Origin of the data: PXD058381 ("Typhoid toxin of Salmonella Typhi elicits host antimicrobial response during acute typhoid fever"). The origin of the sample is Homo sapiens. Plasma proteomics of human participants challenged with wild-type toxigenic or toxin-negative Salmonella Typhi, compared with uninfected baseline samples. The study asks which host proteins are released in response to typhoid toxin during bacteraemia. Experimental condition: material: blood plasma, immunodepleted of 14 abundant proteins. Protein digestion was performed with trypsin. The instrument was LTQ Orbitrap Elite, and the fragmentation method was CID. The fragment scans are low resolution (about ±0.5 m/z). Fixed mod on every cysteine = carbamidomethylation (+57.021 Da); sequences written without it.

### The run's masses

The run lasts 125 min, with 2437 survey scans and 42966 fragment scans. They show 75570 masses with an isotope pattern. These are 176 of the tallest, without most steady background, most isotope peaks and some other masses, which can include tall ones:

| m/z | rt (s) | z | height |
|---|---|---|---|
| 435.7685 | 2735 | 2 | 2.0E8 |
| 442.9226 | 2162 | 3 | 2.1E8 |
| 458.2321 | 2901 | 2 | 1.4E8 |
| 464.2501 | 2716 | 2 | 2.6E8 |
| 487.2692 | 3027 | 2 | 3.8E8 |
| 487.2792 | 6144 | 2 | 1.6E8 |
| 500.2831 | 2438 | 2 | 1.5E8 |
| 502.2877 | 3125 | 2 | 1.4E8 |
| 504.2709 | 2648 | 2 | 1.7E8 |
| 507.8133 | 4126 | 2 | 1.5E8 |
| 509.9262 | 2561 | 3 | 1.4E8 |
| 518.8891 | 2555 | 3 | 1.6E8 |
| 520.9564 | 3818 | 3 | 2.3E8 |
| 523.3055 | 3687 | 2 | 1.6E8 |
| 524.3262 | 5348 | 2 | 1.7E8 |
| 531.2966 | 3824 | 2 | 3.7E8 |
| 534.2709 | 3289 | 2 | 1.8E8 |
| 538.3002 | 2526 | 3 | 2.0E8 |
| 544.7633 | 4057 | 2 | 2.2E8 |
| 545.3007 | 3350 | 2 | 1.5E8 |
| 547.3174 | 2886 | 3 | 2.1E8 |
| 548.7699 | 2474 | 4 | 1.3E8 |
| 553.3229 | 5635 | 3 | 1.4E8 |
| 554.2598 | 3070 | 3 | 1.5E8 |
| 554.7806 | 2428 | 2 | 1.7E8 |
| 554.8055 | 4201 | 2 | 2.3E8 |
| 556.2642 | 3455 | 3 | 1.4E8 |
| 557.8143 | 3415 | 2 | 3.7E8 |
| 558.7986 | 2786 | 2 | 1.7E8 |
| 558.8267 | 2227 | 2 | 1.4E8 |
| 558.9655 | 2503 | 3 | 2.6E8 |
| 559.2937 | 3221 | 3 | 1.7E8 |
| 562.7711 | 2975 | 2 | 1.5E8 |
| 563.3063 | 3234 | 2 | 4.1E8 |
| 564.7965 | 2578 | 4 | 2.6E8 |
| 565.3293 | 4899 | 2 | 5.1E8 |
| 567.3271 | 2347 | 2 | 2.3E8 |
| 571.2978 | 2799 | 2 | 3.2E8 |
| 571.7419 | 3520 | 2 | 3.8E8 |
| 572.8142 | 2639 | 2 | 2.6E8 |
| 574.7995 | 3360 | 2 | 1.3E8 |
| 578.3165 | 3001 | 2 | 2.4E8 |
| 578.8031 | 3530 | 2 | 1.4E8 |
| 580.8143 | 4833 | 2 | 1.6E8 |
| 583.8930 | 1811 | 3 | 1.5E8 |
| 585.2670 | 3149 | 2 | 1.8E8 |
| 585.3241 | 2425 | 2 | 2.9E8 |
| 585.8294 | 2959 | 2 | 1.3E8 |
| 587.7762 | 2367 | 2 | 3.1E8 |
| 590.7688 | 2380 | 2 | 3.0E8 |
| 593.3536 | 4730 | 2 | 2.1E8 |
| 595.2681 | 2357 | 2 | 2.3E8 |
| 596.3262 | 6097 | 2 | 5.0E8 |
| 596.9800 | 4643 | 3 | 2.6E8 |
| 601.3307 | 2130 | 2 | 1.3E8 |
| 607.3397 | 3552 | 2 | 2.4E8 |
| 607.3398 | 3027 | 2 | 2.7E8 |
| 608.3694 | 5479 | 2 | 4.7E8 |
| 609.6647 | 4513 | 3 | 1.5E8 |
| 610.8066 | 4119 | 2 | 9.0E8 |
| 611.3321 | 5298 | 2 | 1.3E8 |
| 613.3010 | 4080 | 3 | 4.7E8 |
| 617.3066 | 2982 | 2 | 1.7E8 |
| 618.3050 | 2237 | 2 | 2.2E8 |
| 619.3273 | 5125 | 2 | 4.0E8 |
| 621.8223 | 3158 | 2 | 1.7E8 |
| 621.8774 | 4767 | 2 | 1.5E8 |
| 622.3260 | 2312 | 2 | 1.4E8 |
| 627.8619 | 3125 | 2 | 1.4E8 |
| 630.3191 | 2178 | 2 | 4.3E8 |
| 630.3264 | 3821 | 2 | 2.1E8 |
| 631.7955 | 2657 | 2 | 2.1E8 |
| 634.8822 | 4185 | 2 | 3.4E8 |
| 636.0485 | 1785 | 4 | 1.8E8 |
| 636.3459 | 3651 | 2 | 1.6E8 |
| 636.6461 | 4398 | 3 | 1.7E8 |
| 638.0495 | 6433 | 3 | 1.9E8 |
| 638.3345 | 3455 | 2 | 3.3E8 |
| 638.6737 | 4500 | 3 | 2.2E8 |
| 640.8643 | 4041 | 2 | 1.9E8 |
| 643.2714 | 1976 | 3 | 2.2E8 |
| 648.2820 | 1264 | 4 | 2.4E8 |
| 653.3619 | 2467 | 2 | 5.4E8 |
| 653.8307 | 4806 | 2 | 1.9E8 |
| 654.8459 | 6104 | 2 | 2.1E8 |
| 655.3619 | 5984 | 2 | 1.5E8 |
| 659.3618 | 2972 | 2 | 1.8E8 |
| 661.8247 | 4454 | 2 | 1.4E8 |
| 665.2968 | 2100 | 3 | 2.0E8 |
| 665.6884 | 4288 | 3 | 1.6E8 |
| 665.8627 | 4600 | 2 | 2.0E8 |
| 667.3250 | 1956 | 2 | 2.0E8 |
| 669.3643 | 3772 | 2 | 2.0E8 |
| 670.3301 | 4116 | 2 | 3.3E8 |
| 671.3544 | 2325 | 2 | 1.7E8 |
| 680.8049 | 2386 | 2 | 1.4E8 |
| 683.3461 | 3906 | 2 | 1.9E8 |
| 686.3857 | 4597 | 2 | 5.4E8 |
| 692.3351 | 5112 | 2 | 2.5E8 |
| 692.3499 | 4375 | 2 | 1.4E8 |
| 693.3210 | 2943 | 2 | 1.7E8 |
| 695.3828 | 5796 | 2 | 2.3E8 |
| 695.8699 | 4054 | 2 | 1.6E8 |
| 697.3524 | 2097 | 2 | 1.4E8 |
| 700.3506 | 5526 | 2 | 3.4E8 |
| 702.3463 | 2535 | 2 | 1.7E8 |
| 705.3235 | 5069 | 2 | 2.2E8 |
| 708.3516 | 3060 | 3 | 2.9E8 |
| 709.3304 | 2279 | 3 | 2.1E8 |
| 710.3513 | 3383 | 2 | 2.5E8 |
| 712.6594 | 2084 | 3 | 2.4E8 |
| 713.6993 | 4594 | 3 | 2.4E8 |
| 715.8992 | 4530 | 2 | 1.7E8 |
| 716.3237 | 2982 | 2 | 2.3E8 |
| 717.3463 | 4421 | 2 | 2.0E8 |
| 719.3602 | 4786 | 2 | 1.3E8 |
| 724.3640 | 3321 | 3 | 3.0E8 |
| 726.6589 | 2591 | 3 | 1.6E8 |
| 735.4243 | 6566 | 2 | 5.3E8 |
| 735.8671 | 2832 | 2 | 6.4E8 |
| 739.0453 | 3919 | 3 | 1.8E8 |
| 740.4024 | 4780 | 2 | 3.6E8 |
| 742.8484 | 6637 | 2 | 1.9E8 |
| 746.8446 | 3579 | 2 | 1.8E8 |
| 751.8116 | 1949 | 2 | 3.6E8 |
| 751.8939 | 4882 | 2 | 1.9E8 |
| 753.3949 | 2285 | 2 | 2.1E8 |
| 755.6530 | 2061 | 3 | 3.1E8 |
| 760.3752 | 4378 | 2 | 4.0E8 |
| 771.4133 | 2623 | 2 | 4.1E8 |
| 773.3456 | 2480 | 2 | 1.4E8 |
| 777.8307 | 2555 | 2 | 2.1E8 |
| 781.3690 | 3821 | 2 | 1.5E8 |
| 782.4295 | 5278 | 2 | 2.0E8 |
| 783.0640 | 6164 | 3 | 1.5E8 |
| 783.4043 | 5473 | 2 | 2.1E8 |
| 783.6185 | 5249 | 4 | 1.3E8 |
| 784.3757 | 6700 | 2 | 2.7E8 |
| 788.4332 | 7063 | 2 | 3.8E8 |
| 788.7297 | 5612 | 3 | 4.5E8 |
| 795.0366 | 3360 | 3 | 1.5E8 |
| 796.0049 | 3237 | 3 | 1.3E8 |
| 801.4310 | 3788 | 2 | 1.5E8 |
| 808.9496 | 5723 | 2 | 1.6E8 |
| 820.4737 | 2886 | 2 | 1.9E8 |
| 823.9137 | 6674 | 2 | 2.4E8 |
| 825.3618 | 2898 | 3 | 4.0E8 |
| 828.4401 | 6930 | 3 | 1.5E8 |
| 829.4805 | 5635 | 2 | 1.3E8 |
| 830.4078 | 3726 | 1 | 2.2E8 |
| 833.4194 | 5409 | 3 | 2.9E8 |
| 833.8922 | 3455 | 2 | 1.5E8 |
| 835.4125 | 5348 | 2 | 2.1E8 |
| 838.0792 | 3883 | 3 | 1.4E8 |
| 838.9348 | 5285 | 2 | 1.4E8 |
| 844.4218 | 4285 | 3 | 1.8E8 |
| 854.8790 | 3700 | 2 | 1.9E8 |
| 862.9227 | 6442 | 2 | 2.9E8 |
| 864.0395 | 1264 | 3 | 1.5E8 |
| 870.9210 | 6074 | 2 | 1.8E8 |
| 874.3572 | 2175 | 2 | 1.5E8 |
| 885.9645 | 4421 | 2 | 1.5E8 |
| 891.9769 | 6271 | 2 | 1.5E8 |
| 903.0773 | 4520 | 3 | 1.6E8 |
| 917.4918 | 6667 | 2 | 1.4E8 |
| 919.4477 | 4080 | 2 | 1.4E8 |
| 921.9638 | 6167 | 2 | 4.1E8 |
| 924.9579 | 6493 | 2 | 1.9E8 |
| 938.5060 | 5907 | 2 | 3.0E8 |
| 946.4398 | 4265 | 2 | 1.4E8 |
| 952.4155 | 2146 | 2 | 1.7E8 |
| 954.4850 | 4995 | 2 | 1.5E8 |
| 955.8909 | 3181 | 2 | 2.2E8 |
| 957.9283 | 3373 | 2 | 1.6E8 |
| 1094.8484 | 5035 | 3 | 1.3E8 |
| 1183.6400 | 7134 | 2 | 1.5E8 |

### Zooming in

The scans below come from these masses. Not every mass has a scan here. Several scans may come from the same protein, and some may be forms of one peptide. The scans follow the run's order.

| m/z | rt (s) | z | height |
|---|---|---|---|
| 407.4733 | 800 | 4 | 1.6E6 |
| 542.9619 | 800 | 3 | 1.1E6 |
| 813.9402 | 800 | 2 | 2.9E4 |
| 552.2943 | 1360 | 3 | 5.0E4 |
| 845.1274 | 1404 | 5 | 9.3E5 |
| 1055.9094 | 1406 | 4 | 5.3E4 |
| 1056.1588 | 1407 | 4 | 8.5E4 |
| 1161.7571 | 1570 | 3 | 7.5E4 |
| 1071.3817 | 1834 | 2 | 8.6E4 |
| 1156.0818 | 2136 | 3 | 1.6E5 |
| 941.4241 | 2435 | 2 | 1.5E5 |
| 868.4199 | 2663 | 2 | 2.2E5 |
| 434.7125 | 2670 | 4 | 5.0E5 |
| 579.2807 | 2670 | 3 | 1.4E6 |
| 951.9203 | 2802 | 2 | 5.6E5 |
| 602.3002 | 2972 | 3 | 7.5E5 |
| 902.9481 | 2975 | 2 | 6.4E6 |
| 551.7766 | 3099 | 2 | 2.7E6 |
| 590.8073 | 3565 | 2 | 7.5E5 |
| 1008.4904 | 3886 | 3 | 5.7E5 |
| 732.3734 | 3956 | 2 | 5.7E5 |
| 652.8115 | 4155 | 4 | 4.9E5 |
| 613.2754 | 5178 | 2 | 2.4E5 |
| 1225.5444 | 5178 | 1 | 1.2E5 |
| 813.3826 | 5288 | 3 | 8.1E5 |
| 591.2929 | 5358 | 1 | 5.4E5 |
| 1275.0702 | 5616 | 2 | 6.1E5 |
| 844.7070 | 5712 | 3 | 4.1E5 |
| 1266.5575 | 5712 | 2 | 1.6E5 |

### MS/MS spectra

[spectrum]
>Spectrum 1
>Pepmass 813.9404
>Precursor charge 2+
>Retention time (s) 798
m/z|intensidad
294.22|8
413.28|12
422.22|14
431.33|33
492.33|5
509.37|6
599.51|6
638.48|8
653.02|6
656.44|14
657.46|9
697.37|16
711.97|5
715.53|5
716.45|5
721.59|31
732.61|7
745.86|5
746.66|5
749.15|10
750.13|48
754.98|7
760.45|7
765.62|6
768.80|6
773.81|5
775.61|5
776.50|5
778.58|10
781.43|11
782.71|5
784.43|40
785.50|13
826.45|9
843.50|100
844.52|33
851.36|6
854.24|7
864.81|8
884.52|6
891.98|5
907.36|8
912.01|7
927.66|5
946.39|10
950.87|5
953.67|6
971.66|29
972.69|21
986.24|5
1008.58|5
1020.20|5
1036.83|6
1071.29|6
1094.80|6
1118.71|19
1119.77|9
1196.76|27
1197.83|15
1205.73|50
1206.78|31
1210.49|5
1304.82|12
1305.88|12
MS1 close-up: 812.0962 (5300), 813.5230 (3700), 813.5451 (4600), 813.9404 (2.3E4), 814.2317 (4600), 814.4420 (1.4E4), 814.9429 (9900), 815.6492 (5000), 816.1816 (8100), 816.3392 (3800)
Assignment: KGHVSFKPSLDQQR
Match confidence: 99%
From: Inter-alpha-trypsin inhibitor heavy chain H3 (ITIH3, Q06033)
Peak assignments: {"431.33": "y3", "843.50": "y7", "971.66": "y8", "1118.71": "y9", "1205.73": "y10", "1304.82": "y11", "653.02": "y11++", "721.59": "y12++", "750.13": "y13++", "509.37": "b5", "656.44": "b6", "784.43": "b7", "1196.76": "b11", "413.28": "y3-H2O", "826.45": "y7-NH3", "953.67": "y8-H2O", "492.33": "b5-NH3", "638.48": "b6-H2O", "422.22": "b4 or y7++", "785.50": "b7 M+1", "844.52": "y7 M+1", "972.69": "y8 M+1", "1119.77": "y9 M+1", "1197.83": "b11 M+1", "1206.78": "y10 M+1", "1305.88": "y11 M+1"}

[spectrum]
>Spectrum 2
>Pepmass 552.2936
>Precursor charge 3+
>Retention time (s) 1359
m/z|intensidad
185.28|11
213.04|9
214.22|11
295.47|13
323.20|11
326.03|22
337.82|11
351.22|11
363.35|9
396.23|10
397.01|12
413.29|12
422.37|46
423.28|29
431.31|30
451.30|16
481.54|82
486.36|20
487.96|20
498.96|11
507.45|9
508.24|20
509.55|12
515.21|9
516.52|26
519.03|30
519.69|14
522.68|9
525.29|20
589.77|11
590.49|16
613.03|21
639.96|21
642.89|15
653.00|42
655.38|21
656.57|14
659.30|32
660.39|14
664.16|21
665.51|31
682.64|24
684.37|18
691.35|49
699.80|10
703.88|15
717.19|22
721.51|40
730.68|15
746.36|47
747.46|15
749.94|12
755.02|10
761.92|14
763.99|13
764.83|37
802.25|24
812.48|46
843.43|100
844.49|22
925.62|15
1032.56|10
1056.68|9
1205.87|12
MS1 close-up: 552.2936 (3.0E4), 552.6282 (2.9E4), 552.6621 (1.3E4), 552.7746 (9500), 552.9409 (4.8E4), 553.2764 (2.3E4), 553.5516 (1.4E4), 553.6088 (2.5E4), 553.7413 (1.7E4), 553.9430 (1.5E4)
Against scan 1, this peptide measures about 27.99 Da heavier. Recurring here: scan 1's y3, y7, y11++, y12++ and y13++. Moved by the same mass: that scan's b6 to 684.37, b7 to 812.48.
Assignment: (fo)-KGHVSFKPSLDQQR
Match confidence: 60%
Other candidates: K(fo)GHVSFKPSLDQQR 20%
The peaks do not settle the modification site.
From: Inter-alpha-trypsin inhibitor heavy chain H3 (ITIH3, Q06033), if the peptide is right
Peak assignments (best match): {"431.31": "y3", "659.30": "y5", "746.36": "y6", "843.43": "y7", "422.37": "y7++", "486.36": "y8++", "653.00": "y11++", "721.51": "y12++", "481.54": "y12+++", "749.94": "y13++", "214.22": "b2", "351.22": "b3", "684.37": "b6", "812.48": "b7", "498.96": "b9++", "613.03": "b11++", "323.20": "a3", "413.29": "y7-H2O++ or y3-H2O", "660.39": "y5 M+1", "747.46": "y6 M+1", "844.49": "y7 M+1"}

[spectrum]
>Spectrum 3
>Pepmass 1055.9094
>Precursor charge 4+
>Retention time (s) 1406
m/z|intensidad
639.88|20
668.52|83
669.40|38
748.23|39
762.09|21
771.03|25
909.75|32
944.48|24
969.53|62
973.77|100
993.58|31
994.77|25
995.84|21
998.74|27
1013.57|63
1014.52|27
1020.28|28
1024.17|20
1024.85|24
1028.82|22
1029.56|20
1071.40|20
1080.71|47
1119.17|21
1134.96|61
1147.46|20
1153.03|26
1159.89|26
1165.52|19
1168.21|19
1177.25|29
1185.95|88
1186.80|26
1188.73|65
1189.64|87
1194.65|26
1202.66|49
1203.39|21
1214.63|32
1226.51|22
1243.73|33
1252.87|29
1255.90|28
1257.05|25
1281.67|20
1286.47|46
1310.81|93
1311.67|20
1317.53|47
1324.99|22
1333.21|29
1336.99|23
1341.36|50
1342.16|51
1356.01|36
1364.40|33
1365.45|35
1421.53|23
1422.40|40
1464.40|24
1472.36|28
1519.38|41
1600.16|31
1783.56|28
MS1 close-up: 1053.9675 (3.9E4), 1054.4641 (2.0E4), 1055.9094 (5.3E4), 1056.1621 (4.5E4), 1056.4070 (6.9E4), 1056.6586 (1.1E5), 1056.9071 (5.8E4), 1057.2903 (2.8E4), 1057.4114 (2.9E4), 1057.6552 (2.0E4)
Assignment: TLDHDRCDQHTDCYSCTANTNDCHWCNDHCVPR
Match confidence: 90%
From: Attractin (ATRN, O75882)
Peak assignments: {"668.52": "y5", "1243.73": "y9", "771.03": "y11++", "1028.82": "y16++", "1202.66": "y19++", "1364.40": "y21++", "1472.36": "y23++", "1013.57": "b8", "639.88": "b10++", "748.23": "b12++", "1119.17": "b18++", "1341.36": "b22++", "1317.53": "b31+++", "1024.17": "b16-H2O++", "1226.51": "b20++ or y9-NH3", "669.40": "y5 M+1", "1014.52": "b8 M+1"}

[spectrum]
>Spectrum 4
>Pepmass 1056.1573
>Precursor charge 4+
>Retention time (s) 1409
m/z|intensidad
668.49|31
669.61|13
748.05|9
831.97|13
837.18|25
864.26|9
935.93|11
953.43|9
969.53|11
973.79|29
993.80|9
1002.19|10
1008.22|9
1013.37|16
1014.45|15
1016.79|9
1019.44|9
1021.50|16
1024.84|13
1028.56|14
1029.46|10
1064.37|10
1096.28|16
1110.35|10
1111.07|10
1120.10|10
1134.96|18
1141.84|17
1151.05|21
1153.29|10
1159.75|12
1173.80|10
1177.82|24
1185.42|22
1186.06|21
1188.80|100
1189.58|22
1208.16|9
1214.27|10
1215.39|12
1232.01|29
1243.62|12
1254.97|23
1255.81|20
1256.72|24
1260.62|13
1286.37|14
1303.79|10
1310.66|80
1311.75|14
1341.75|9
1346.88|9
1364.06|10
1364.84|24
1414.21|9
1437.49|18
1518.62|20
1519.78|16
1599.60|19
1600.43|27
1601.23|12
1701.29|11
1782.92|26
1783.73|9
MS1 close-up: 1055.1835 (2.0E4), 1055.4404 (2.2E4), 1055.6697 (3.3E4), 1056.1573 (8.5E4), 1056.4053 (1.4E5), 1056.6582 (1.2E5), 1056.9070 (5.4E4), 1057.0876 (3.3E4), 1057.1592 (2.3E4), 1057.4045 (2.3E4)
Assignment: TLDHDRCDQHTDCYSCTANTNDCHWCNDHCVPR with an M+1 precursor
Match confidence: 65%
From: Attractin (ATRN, O75882), if the peptide is right
Peak assignments: {"668.49": "y5", "1243.62": "y9", "1028.56": "y16++", "1364.06": "y21++", "1013.37": "b8", "748.05": "b12++", "1260.62": "b10-H2O", "669.61": "y5 M+1"}

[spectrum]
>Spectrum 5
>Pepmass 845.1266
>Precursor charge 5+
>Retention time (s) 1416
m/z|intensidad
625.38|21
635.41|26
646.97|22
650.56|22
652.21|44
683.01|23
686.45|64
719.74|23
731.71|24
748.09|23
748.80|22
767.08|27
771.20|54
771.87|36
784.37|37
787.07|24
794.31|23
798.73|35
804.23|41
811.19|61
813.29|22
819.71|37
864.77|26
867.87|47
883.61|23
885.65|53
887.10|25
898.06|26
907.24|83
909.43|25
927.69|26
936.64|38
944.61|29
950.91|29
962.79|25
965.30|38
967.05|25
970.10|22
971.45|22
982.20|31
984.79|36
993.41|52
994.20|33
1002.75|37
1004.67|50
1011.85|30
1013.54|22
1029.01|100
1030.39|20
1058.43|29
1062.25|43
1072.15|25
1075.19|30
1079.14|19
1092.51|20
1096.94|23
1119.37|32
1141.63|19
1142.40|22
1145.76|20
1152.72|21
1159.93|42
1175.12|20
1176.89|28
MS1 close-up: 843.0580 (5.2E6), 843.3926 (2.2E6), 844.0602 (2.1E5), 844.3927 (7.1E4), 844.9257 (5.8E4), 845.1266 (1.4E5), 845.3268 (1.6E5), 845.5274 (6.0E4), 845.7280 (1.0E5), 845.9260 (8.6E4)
Assignment: TLDHDRCDQHTDCYSCTANTNDCHWCN(deam)DHCVPR
Match confidence: 30%
From: Attractin (ATRN, O75882), if the peptide is right
Peak assignments: {"1058.43": "y8", "1029.01": "y16++", "686.45": "y16+++", "982.20": "y23+++", "1013.54": "b8", "748.09": "b12++", "909.43": "b14++", "1119.37": "b18++"}

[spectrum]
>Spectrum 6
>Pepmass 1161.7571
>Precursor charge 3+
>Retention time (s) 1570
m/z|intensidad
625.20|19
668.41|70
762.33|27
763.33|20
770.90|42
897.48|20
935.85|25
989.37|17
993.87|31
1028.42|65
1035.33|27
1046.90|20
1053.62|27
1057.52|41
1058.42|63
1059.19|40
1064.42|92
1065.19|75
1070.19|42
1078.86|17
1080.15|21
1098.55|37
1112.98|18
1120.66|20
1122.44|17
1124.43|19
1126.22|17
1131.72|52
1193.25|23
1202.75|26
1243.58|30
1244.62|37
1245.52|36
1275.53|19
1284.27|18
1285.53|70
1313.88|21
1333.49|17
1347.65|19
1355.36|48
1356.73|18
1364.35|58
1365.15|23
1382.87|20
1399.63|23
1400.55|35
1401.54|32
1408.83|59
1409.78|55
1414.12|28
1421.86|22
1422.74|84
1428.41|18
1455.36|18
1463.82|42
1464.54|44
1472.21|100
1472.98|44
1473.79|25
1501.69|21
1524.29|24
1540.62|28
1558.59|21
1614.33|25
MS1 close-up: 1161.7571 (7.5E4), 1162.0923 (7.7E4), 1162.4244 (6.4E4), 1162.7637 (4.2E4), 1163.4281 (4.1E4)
Against scan 3, the neutral mass is about 737.36 Da lighter. The peaks in common include that scan's y5, y9, y11++, y16++, y19++, y21++ and y23++.
Assignment: CDQHTDCYSCTANTNDCHWCNDHCVPR
Match confidence: 99%
From: Attractin (ATRN, O75882)
Peak assignments: {"668.41": "y5", "897.48": "y7", "1057.52": "y8", "1243.58": "y9", "770.90": "y11++", "935.85": "y14++", "1028.42": "y16++", "1078.86": "y17++", "1202.75": "y19++", "1284.27": "y20++", "1364.35": "y21++", "1421.86": "y22++", "1472.21": "y23++", "1428.41": "b11", "1408.83": "b22++", "625.20": "b5-NH3", "1399.63": "b22-H2O++", "1070.19": "y25+++ or y17-H2O++", "1540.62": "y11 or y24++"}

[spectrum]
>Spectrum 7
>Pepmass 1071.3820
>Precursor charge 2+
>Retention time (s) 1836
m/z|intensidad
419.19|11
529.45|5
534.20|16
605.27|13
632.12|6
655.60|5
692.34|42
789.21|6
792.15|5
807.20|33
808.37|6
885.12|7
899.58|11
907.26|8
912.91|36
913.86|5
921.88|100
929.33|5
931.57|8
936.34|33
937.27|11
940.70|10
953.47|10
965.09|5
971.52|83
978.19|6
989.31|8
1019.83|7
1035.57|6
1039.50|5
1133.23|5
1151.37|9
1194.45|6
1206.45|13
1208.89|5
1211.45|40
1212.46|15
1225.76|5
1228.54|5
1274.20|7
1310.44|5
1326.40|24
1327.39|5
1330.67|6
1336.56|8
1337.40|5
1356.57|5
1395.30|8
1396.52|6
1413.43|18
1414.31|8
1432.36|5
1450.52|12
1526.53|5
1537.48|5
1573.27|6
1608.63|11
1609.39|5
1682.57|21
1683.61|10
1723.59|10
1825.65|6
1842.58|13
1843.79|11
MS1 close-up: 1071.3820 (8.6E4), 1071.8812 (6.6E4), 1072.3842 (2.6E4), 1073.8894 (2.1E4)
Assignment: SLVCN(-nh3)GDSDCDEDSADEDR
Match confidence: 70%
From: Complement component C7 (C7, P10643), if the peptide is right
Peak assignments: {"419.19": "y3", "534.20": "y4", "605.27": "y5", "692.34": "y6", "807.20": "y7", "936.34": "y8", "1211.45": "y10", "1326.40": "y11", "1413.43": "y12", "1682.57": "y15", "1842.58": "y16", "921.88": "y16++", "971.52": "y17++", "1206.45": "b11", "1450.52": "b13", "1537.48": "b14", "1608.63": "b15", "1723.59": "b16", "1194.45": "y10-NH3", "1825.65": "y16-NH3", "912.91": "y16-H2O++", "1432.36": "b13-H2O", "808.37": "y7 M+1", "937.27": "y8 M+1", "1212.46": "y10 M+1", "1327.39": "y11 M+1", "1414.31": "y12 M+1", "1683.61": "y15 M+1"}

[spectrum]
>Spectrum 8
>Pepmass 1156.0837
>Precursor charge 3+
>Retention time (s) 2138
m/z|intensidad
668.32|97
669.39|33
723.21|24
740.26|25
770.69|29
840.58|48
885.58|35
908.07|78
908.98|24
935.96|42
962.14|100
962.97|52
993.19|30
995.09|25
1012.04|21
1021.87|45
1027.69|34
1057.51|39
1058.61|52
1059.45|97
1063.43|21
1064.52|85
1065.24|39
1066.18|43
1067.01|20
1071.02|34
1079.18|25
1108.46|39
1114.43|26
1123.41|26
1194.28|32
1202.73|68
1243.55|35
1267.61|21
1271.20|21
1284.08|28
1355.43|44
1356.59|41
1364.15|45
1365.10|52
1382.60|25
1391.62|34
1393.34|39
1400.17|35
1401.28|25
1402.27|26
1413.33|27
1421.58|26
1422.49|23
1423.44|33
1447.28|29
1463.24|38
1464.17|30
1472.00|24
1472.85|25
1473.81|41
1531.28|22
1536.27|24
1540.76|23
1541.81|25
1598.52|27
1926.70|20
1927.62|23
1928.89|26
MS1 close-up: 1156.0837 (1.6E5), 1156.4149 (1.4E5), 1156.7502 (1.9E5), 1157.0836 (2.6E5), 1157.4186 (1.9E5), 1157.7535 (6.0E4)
Compared with scan 6, the neutral mass is about 17.02 Da lighter. Recurring here: that scan's y9, y14++, y17++, y19++, y20++, y21++, y22++ and y23++. Shifted by that mass, divided by the ion's charge: scan 6's b22++ to 1400.17.
Assignment: CDQ(-nh3)HTDCYSCTANTNDCHWCNDHCVPR
Match confidence: 70%
From: Attractin (ATRN, O75882), if the peptide is right
Peak assignments: {"668.32": "y5", "1057.51": "y8", "1243.55": "y9", "885.58": "y13++", "935.96": "y14++", "993.19": "y15++", "1079.18": "y17++", "1202.73": "y19++", "1284.08": "y20++", "1364.15": "y21++", "1421.58": "y22++", "1472.00": "y23++", "1027.69": "y24+++", "1064.52": "y25+++", "740.26": "b6", "1063.43": "b8", "1926.70": "b16", "1400.17": "b22++", "1598.52": "b25++", "723.21": "b6-NH3", "1540.76": "y11 or y24++", "669.39": "y5 M+1", "1927.62": "b16 M+1"}

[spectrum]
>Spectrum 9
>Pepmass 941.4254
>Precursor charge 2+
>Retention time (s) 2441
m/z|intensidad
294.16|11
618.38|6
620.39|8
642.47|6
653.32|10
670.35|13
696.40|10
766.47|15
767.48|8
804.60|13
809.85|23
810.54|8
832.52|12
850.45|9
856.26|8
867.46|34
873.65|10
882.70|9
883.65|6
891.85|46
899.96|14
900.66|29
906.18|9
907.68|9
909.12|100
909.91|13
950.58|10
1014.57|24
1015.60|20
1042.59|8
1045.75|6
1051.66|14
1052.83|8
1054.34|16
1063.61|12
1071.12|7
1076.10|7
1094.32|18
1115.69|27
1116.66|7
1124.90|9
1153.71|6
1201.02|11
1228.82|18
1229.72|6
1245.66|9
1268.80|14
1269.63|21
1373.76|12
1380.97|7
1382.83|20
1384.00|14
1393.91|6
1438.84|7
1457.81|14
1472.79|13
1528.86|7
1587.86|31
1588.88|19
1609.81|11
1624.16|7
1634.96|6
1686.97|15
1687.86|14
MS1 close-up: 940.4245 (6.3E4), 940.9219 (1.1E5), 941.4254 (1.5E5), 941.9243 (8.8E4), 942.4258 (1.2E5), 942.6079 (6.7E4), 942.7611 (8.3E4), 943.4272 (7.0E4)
Assignment: GHGATNDLTFTEEVDM(ox)K with an M+1 precursor
Match confidence: 98%
From: Inter-alpha-trypsin inhibitor heavy chain H3 (ITIH3, Q06033)
Peak assignments: {"294.16": "y2", "1228.82": "y10", "1457.81": "y12", "1686.97": "y15", "653.32": "b7", "1373.76": "b13", "1472.79": "b14", "1587.86": "b15", "620.39": "y5-NH3", "766.47": "y6 or b8", "850.45": "y7-NH3 or b9-NH3", "867.46": "y7 or b9", "1014.57": "y8 or b10", "1115.69": "b11 or y9", "1229.72": "y10 M+1", "1588.88": "b15 M+1", "1687.86": "y15 M+1"}

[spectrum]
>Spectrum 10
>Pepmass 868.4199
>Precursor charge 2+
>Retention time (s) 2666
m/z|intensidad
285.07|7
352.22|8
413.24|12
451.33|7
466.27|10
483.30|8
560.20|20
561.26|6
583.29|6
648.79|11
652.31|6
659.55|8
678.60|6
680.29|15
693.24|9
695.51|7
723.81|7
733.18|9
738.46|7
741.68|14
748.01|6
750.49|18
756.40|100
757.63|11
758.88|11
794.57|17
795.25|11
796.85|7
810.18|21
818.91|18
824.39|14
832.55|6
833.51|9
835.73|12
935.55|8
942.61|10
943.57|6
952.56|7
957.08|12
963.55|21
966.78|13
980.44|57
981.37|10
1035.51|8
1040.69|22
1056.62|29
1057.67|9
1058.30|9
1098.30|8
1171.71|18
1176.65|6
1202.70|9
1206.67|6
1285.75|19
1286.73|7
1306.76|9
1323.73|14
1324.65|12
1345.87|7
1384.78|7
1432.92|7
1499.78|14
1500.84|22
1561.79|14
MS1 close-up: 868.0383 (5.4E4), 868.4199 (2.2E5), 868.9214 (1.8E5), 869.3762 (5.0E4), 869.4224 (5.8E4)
Assignment: VHDVNDNWPVFTHR
Match confidence: 99%
From: Cadherin-5 (CDH5, P33151)
Peak assignments: {"413.24": "y3", "560.20": "y4", "659.55": "y5", "756.40": "y6", "942.61": "y7", "1056.62": "y8", "1171.71": "y9", "1285.75": "y10", "1384.78": "y11", "693.24": "y11++", "1499.78": "y12", "750.49": "y12++", "818.91": "y13++", "352.22": "b3", "451.33": "b4", "680.29": "b6", "794.57": "b7", "980.44": "b8", "1176.65": "b10", "1323.73": "b11", "1561.79": "b13", "738.46": "y6-H2O", "810.18": "y13-H2O++", "963.55": "b8-NH3", "1306.76": "b11-NH3", "652.31": "a6", "952.56": "a8", "561.26": "y4 M+1", "943.57": "y7 M+1", "981.37": "b8 M+1", "1057.67": "y8 M+1", "1286.73": "y10 M+1", "1324.65": "b11 M+1"}

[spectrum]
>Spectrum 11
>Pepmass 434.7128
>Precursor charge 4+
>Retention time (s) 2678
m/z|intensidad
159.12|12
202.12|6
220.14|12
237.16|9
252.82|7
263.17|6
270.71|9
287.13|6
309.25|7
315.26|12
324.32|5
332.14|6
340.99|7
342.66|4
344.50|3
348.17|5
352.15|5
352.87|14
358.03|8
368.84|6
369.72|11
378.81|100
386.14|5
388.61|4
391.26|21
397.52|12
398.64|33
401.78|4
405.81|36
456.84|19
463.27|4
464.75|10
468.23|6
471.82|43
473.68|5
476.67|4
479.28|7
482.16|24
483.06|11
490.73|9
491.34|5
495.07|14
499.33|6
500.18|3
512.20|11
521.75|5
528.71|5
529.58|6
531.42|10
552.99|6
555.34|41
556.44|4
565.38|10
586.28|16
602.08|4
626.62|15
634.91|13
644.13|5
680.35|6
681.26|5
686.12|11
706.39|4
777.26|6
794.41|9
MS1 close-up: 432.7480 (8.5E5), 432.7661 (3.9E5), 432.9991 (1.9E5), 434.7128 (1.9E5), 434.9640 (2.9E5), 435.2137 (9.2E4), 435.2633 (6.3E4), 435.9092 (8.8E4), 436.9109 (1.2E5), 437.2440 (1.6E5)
The same neutral mass as scan 10, at another charge and at about the same time. Shared peaks include that scan's b3, b6 and b7.
Assignment: VHDVNDNWPVFTHR
Match confidence: 98%
From: Cadherin-5 (CDH5, P33151)
Peak assignments: {"378.81": "y6++", "471.82": "y7++", "586.28": "y9++", "391.26": "y9+++", "237.16": "b2", "352.15": "b3", "565.38": "b5", "680.35": "b6", "794.41": "b7", "397.52": "b7++", "490.73": "b8++", "159.12": "imm. W"}

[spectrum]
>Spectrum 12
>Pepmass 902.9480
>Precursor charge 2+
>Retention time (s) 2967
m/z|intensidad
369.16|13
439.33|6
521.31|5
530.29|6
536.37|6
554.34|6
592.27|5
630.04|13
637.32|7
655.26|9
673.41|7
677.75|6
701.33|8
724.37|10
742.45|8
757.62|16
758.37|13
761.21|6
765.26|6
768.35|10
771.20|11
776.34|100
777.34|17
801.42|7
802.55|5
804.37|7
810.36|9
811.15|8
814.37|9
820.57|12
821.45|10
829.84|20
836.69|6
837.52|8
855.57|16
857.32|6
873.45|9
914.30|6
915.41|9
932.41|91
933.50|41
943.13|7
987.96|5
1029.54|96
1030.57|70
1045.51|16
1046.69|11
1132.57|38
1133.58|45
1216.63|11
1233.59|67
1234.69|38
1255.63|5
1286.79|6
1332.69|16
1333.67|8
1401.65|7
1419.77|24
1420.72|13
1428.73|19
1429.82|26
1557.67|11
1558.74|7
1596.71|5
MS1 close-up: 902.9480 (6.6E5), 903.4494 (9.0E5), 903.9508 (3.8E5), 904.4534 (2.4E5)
Assignment: GQSISVTSIRPCAAETQ
Match confidence: 99%
From: Complement component C7 (C7, P10643)
Peak assignments: {"776.34": "y7", "932.41": "y8", "1045.51": "y9", "1132.57": "y10", "1233.59": "y11", "1332.69": "y12", "1419.77": "y13", "810.36": "y15++", "673.41": "b7", "873.45": "b9", "1029.54": "b10", "1286.79": "b12", "1428.73": "b14", "1557.67": "b15", "829.84": "b16++", "915.41": "y8-NH3", "1216.63": "y11-NH3", "1401.65": "y13-H2O", "701.33": "y13-H2O++", "801.42": "y15-H2O++", "369.16": "b4-NH3", "554.34": "b6-H2O", "655.26": "b7-H2O", "742.45": "b8-H2O", "855.57": "b9-H2O", "777.34": "y7 M+1", "933.50": "y8 M+1", "1030.57": "b10 M+1", "1046.69": "y9 M+1", "1234.69": "y11 M+1", "1333.67": "y12 M+1", "1420.72": "y13 M+1", "1558.74": "b15 M+1"}

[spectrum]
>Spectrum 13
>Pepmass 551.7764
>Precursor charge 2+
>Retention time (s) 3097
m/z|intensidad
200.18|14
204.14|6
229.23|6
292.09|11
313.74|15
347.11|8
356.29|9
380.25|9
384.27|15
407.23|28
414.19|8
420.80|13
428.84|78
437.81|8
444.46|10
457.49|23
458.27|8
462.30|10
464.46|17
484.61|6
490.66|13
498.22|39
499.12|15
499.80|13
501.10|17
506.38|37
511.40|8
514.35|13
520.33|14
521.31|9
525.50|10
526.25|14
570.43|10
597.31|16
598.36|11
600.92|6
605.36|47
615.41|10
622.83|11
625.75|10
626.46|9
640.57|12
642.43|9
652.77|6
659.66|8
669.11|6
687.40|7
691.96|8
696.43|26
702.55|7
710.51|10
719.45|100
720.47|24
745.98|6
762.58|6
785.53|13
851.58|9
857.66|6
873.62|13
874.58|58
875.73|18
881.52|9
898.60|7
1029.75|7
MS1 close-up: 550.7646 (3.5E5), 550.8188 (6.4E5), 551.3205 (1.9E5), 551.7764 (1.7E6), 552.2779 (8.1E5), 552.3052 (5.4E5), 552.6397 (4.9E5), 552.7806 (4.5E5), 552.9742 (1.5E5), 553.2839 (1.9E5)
Assignment: (fo)-FAHNVVTMR
Match confidence: 90%
From: Inter-alpha-trypsin inhibitor heavy chain H3 (ITIH3, Q06033)
Peak assignments: {"407.23": "y3", "506.38": "y4", "605.36": "y5", "719.45": "y6", "428.84": "y7++", "464.46": "y8++", "384.27": "b3", "498.22": "b4", "597.31": "b5", "696.43": "b6", "702.55": "y6-NH3", "229.23": "b2-H2O", "356.29": "a3", "499.12": "b4 M+1", "720.47": "y6 M+1"}

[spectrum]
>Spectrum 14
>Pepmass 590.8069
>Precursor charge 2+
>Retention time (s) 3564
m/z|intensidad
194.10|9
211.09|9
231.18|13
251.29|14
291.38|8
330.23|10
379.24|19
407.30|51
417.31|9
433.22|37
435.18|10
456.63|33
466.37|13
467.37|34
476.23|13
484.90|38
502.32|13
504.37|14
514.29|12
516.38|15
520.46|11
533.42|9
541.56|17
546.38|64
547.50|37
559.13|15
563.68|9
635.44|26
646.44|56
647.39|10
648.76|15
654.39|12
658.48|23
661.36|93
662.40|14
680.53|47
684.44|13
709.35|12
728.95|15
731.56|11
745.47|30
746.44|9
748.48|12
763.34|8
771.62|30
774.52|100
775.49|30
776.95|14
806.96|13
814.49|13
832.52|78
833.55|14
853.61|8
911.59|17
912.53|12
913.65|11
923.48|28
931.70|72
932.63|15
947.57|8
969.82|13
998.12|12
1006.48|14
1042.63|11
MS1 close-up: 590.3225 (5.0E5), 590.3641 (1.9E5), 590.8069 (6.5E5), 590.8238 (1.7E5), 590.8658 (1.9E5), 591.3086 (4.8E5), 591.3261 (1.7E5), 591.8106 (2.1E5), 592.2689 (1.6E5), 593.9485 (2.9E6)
Assignment: (fo)-ALGHLDLSGNR
Match confidence: 85%
From: Leucine-rich alpha-2-glycoprotein (LRG1, P02750)
Peak assignments: {"433.22": "y4", "546.38": "y5", "661.36": "y6", "774.52": "y7", "911.59": "y8", "456.63": "y8++", "484.90": "y9++", "541.56": "y10++", "407.30": "b4", "520.46": "b5", "635.44": "b6", "748.48": "b7", "1006.48": "b10", "502.32": "b5-H2O", "379.24": "a4", "662.40": "y6 M+1", "775.49": "y7 M+1", "912.53": "y8 M+1"}

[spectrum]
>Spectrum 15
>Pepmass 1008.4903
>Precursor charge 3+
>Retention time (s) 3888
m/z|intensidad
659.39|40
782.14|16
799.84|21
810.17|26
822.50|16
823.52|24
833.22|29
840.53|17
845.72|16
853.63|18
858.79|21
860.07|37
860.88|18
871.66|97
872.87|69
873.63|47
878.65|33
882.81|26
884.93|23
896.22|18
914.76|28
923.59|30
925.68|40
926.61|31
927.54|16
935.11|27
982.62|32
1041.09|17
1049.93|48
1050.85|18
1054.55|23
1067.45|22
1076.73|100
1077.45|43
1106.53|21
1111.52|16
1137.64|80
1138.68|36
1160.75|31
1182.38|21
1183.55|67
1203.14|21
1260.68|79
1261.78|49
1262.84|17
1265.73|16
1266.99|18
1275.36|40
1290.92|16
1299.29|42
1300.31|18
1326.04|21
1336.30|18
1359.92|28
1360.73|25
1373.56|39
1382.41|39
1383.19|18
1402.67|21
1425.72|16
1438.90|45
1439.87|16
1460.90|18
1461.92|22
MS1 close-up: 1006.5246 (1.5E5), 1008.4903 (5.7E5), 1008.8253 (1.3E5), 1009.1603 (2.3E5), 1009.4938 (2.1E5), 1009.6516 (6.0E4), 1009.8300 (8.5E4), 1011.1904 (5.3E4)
Assignment: RPGDVWTLPDQCHTVTCQPDGQTLLK with an M+1 precursor
Match confidence: 65%
Other candidates: RPGDVWTLPDQCHTVTCQ(deam)PDGQTLLK 20%
From: von Willebrand factor (VWF, P04275)
Peak assignments (best match): {"659.39": "y6", "871.66": "y8", "1260.68": "y11", "1359.92": "y12", "1460.90": "y13", "799.84": "y14++", "1049.93": "y18++", "1106.53": "y19++", "1299.29": "y22++", "925.68": "b8", "1137.64": "b10", "1265.73": "b11", "1425.72": "b12", "782.14": "b13++", "1076.73": "b18++", "1275.36": "b22++", "1326.04": "b23++", "1382.41": "b24++", "1438.90": "b25++", "853.63": "y8-H2O", "823.52": "b14-H2O++", "1138.68": "b10 M+1", "1261.78": "y11 M+1", "1360.73": "y12 M+1"}

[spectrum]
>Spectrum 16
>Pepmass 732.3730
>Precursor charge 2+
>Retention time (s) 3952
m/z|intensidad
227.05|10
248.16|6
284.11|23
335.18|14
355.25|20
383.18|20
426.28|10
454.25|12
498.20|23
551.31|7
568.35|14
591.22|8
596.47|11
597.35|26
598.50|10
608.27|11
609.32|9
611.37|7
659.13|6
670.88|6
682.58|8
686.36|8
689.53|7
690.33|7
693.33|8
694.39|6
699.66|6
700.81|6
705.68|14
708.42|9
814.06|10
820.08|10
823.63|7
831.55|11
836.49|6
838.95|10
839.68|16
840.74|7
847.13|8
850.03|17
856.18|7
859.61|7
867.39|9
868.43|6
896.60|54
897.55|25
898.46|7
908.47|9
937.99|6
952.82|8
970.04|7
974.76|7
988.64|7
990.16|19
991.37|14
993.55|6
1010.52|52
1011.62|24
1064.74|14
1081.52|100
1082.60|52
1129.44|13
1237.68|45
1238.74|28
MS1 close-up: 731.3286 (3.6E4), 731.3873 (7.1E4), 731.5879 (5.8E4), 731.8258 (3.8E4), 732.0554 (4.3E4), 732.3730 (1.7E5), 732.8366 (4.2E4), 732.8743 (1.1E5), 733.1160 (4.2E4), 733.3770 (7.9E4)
Assignment: PEGVANGIEVYSTK
Match confidence: 99%
From: Inter-alpha-trypsin inhibitor heavy chain H3 (ITIH3, Q06033)
Peak assignments: {"248.16": "y2", "335.18": "y3", "498.20": "y4", "597.35": "y5", "896.60": "y8", "1010.52": "y9", "1081.52": "y10", "1237.68": "y12", "227.05": "b2", "284.11": "b3", "383.18": "b4", "454.25": "b5", "568.35": "b6", "867.39": "b9", "1129.44": "b11", "708.42": "y6-H2O", "993.55": "y9-NH3", "551.31": "b6-NH3", "608.27": "b7-NH3", "355.25": "a4", "426.28": "a5", "598.50": "y5 M+1", "868.43": "b9 M+1", "897.55": "y8 M+1", "1011.62": "y9 M+1", "1082.60": "y10 M+1", "1238.74": "y12 M+1"}

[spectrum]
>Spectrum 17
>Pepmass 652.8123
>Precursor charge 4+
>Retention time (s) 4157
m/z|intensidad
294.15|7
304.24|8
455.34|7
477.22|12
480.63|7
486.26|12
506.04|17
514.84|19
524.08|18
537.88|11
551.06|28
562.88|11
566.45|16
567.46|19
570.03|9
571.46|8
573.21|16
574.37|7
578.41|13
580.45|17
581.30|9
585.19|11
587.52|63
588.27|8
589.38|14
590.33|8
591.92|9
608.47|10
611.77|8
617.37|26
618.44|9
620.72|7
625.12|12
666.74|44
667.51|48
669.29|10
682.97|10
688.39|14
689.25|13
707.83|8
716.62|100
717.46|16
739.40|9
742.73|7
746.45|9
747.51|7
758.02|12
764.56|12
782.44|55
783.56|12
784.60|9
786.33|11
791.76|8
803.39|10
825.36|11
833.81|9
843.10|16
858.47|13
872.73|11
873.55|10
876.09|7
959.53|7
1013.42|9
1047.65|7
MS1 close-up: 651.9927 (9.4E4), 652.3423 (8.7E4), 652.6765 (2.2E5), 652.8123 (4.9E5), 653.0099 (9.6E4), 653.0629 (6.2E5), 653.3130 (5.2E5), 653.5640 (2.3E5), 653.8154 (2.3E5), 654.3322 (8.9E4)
Assignment: YHFVTPLTSMVVTKPEDN(deam)EDER
Match confidence: 60%
From: Inter-alpha-trypsin inhibitor heavy chain H3 (ITIH3, Q06033), if the peptide is right
Peak assignments: {"304.24": "y2", "617.37": "y10++", "666.74": "y11++", "716.62": "y12++", "825.36": "y14++", "876.09": "y15++", "858.47": "b7", "959.53": "b8", "589.38": "b10++", "688.39": "b12++ or y18+++"}

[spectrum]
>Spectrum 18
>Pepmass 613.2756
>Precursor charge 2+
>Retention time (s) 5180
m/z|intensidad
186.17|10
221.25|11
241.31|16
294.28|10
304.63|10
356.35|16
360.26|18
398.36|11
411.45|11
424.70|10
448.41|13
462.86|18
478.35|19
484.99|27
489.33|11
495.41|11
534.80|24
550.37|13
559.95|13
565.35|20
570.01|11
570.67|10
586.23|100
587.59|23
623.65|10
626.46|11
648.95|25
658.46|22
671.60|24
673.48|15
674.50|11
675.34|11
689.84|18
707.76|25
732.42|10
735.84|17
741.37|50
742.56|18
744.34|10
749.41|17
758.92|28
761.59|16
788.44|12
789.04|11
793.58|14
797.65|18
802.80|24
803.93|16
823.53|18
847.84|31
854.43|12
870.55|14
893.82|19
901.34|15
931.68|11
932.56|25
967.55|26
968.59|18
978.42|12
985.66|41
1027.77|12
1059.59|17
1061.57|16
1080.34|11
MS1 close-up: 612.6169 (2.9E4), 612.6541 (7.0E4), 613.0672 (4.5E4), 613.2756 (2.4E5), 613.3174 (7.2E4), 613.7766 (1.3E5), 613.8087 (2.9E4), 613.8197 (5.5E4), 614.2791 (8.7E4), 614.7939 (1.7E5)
Assignment: (fo)-LVDEDMNSFK
Match confidence: 85%
From: Inter-alpha-trypsin inhibitor heavy chain H3 (ITIH3, Q06033)
Peak assignments: {"294.28": "y2", "495.41": "y4", "626.46": "y5", "741.37": "y6", "870.55": "y7", "985.66": "y8", "241.31": "b2", "356.35": "b3", "932.56": "b8", "478.35": "y4-NH3", "1061.57": "b9-H2O", "742.56": "y6 M+1"}

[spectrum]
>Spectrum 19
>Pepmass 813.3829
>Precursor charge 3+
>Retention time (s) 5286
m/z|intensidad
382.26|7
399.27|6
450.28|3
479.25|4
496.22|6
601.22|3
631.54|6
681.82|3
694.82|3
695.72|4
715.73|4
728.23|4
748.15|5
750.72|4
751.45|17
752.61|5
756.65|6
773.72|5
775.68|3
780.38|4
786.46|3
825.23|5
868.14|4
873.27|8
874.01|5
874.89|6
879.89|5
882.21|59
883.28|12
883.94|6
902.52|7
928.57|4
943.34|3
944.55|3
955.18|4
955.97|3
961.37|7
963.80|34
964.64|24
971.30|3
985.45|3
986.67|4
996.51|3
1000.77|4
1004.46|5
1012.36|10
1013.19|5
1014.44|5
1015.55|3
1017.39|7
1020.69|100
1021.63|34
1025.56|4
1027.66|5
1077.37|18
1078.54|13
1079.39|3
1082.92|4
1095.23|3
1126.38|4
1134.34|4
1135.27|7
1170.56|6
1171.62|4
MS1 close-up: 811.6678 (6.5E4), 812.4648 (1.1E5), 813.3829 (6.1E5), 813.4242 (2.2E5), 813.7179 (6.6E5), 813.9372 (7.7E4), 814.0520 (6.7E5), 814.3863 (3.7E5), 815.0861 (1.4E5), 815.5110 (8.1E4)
Assignment: GNNLNYNFLENMALENHGFAR
Match confidence: 99%
From: Inter-alpha-trypsin inhibitor heavy chain H3 (ITIH3, Q06033)
Peak assignments: {"450.28": "y4", "943.34": "y8", "751.45": "y13++", "882.21": "y15++", "963.80": "y16++", "1020.69": "y17++", "1077.37": "y18++", "399.27": "b4", "996.51": "y9-H2O", "1012.36": "y17-NH3++"}

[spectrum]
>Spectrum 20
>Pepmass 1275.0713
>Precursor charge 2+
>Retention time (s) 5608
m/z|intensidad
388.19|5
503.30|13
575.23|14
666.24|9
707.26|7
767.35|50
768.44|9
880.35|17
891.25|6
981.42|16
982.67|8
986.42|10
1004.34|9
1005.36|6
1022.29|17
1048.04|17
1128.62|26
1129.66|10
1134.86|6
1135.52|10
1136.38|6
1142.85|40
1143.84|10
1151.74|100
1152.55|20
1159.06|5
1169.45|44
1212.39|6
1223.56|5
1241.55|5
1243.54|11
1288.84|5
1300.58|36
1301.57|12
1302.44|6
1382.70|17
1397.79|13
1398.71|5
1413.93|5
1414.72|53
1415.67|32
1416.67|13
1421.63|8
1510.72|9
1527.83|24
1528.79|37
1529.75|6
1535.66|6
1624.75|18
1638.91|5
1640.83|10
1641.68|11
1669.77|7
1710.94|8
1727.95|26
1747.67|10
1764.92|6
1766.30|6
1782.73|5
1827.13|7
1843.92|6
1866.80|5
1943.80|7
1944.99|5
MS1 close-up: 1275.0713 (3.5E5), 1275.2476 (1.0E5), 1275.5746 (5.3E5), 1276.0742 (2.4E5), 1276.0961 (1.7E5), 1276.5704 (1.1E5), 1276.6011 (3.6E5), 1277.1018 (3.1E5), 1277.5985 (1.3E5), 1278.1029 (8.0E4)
Assignment: SCPTCTDSLLNGDFTITYDVNR
Match confidence: 99%
From: Inter-alpha-trypsin inhibitor heavy chain H3 (ITIH3, Q06033)
Peak assignments: {"388.19": "y3", "503.30": "y4", "666.24": "y5", "767.35": "y6", "880.35": "y7", "981.42": "y8", "1128.62": "y9", "1243.54": "y10", "1300.58": "y11", "1414.72": "y12", "1527.83": "y13", "1640.83": "y14", "1727.95": "y15", "1943.80": "y17", "1151.74": "y20++", "707.26": "b6", "1022.29": "b9", "1135.52": "b10", "1421.63": "b13", "1669.77": "b15", "1782.73": "b16", "1510.72": "y13-NH3", "1710.94": "y15-NH3", "1142.85": "y20-H2O++", "891.25": "b8-H2O", "1004.34": "b9-H2O", "1764.92": "b16-H2O", "1866.80": "b17-NH3", "768.44": "y6 M+1", "1005.36": "b9-H2O M+1", "1129.66": "y9 M+1", "1136.38": "b10 M+1", "1301.57": "y11 M+1", "1415.67": "y12 M+1", "1641.68": "y14 M+1", "1944.99": "y17 M+1"}

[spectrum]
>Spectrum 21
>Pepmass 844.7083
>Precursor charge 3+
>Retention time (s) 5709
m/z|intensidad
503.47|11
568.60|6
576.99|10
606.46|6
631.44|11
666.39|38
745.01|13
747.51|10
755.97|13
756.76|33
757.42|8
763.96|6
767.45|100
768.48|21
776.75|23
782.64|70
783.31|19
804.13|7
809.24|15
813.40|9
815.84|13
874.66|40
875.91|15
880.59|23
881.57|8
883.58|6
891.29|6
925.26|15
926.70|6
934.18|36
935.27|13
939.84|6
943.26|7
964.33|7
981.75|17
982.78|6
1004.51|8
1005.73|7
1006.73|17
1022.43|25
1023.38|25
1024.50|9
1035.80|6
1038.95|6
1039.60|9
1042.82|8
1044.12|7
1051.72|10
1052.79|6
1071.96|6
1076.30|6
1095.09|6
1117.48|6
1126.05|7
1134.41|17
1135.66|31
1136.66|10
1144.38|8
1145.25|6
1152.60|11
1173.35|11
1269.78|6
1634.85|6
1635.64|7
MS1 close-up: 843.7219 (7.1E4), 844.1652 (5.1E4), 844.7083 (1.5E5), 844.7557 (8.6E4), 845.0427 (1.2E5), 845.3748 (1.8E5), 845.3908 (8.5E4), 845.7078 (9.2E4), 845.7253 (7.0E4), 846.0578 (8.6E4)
Assignment: SCPTCTDSLLN(-nh3)GDFTITYDVNR
Match confidence: 35%
From: Inter-alpha-trypsin inhibitor heavy chain H3 (ITIH3, Q06033), if the peptide is right
Peak assignments: {"503.47": "y4", "666.39": "y5", "767.45": "y6", "880.59": "y7", "981.75": "y8", "755.97": "y13++", "964.33": "y17++", "1044.12": "y18++", "606.46": "b5", "1022.43": "b9", "1135.66": "b10", "776.75": "b14++", "883.58": "b16++", "934.18": "b17++", "891.29": "b8-H2O", "1004.51": "b9-H2O", "1117.48": "b10-H2O", "1634.85": "b15-H2O", "1635.64": "b15-NH3", "874.66": "b16-H2O++", "925.26": "b17-H2O++", "1006.73": "b18-H2O++", "768.48": "y6 M+1", "881.57": "y7 M+1", "982.78": "y8 M+1", "1136.66": "b10 M+1"}

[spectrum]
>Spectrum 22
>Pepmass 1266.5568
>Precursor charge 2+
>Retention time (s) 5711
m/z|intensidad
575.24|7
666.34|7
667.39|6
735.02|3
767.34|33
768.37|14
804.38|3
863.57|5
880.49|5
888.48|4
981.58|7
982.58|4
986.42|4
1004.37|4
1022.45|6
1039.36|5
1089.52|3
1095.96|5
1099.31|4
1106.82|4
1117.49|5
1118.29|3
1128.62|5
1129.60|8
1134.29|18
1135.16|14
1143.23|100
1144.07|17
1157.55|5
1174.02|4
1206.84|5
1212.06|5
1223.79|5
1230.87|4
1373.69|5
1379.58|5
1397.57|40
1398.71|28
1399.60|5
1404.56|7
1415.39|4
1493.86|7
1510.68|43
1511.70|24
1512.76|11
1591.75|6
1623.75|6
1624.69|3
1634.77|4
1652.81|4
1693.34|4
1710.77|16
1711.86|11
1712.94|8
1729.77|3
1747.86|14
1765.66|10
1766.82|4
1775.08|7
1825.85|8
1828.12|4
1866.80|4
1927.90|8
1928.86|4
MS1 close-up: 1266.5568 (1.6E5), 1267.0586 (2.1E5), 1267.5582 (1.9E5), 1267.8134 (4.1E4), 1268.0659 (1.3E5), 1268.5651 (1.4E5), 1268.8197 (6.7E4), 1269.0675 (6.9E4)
Compared with scan 20, this peptide measures about 17.03 Da lighter. Shared peaks include that scan's b9, y5, y6, y7, y8 and y9. Shifted by that mass: that scan's b13 to 1404.56, b16 to 1765.66, y12 to 1397.57, y13 to 1510.68, y14 to 1623.75.
Assignment: SCPTCTDSLLN(-nh3)GDFTITYDVNR
Match confidence: 70%
From: Inter-alpha-trypsin inhibitor heavy chain H3 (ITIH3, Q06033), if the peptide is right
Peak assignments: {"666.34": "y5", "767.34": "y6", "880.49": "y7", "981.58": "y8", "1128.62": "y9", "1397.57": "y12", "1510.68": "y13", "1623.75": "y14", "1710.77": "y15", "1825.85": "y16", "1143.23": "y20++", "1022.45": "b9", "1404.56": "b13", "1765.66": "b16", "1866.80": "b17", "1379.58": "y12-H2O", "804.38": "b7-H2O", "1004.37": "b9-H2O", "1117.49": "b10-H2O", "768.37": "y6 M+1", "982.58": "y8 M+1", "1118.29": "b10-H2O M+1", "1398.71": "y12 M+1", "1511.70": "y13 M+1", "1711.86": "y15 M+1", "1766.82": "b16 M+1"}

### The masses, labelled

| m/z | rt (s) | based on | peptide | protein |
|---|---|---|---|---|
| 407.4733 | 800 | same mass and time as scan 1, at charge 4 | KGHVSFKPSLDQQR | ITIH3 |
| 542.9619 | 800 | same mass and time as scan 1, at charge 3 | KGHVSFKPSLDQQR | ITIH3 |
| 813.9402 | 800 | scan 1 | KGHVSFKPSLDQQR | ITIH3 |
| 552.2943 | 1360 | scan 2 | (fo)-KGHVSFKPSLDQQR (uncertain) | ITIH3, if the peptide is right |
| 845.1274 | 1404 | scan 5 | TLDHDRCDQHTDCYSCTANTNDCHWCN(deam)DHCVPR (only a guess) | ATRN, if the peptide is right |
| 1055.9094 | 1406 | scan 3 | TLDHDRCDQHTDCYSCTANTNDCHWCNDHCVPR | ATRN |
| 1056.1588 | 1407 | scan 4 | TLDHDRCDQHTDCYSCTANTNDCHWCNDHCVPR with an M+1 precursor (uncertain) | ATRN, if the peptide is right |
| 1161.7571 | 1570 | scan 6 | CDQHTDCYSCTANTNDCHWCNDHCVPR | ATRN |
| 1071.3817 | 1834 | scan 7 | SLVCN(-nh3)GDSDCDEDSADEDR (uncertain) | C7, if the peptide is right |
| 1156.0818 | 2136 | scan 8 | CDQ(-nh3)HTDCYSCTANTNDCHWCNDHCVPR (uncertain) | ATRN, if the peptide is right |
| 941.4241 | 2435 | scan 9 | GHGATNDLTFTEEVDM(ox)K with an M+1 precursor | ITIH3 |
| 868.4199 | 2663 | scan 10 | VHDVNDNWPVFTHR | CDH5 |
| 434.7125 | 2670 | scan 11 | VHDVNDNWPVFTHR | CDH5 |
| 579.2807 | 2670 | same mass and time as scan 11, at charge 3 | VHDVNDNWPVFTHR | CDH5 |
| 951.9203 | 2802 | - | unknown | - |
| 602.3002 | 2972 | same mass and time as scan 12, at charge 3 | GQSISVTSIRPCAAETQ | C7 |
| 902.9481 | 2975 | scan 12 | GQSISVTSIRPCAAETQ | C7 |
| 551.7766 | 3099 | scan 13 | (fo)-FAHNVVTMR | ITIH3 |
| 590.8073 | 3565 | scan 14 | (fo)-ALGHLDLSGNR | LRG1 |
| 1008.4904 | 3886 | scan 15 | RPGDVWTLPDQCHTVTCQPDGQTLLK with an M+1 precursor (modification uncertain) | VWF |
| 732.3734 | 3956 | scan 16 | PEGVANGIEVYSTK | ITIH3 |
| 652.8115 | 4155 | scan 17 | YHFVTPLTSMVVTKPEDN(deam)EDER (uncertain) | ITIH3, if the peptide is right |
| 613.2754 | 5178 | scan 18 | (fo)-LVDEDMNSFK | ITIH3 |
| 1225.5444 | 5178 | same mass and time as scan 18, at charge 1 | (fo)-LVDEDMNSFK | ITIH3 |
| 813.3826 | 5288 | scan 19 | GNNLNYNFLENMALENHGFAR | ITIH3 |
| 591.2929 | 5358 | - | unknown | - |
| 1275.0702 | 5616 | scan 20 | SCPTCTDSLLNGDFTITYDVNR | ITIH3 |
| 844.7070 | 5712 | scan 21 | SCPTCTDSLLN(-nh3)GDFTITYDVNR (only a guess) | ITIH3, if the peptide is right |
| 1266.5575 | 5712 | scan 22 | SCPTCTDSLLN(-nh3)GDFTITYDVNR (uncertain) | ITIH3, if the peptide is right |

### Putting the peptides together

- Scans 1, 9, 13, 16, 18, 19 and 20: 7 peptides of Inter-alpha-trypsin inhibitor heavy chain H3 (ITIH3, Q06033). These scans cover residues 36-49, 58-66, 221-256, 428-448, 507-516 and 521-537 of its 890 residues. Scans 2, 17, 21 and 22 may belong here too.
- Scans 3 and 6: 2 peptides of Attractin (ATRN, O75882). These scans cover residues 698-730 of its 1429 residues. Scans 4, 5 and 8 may belong here too.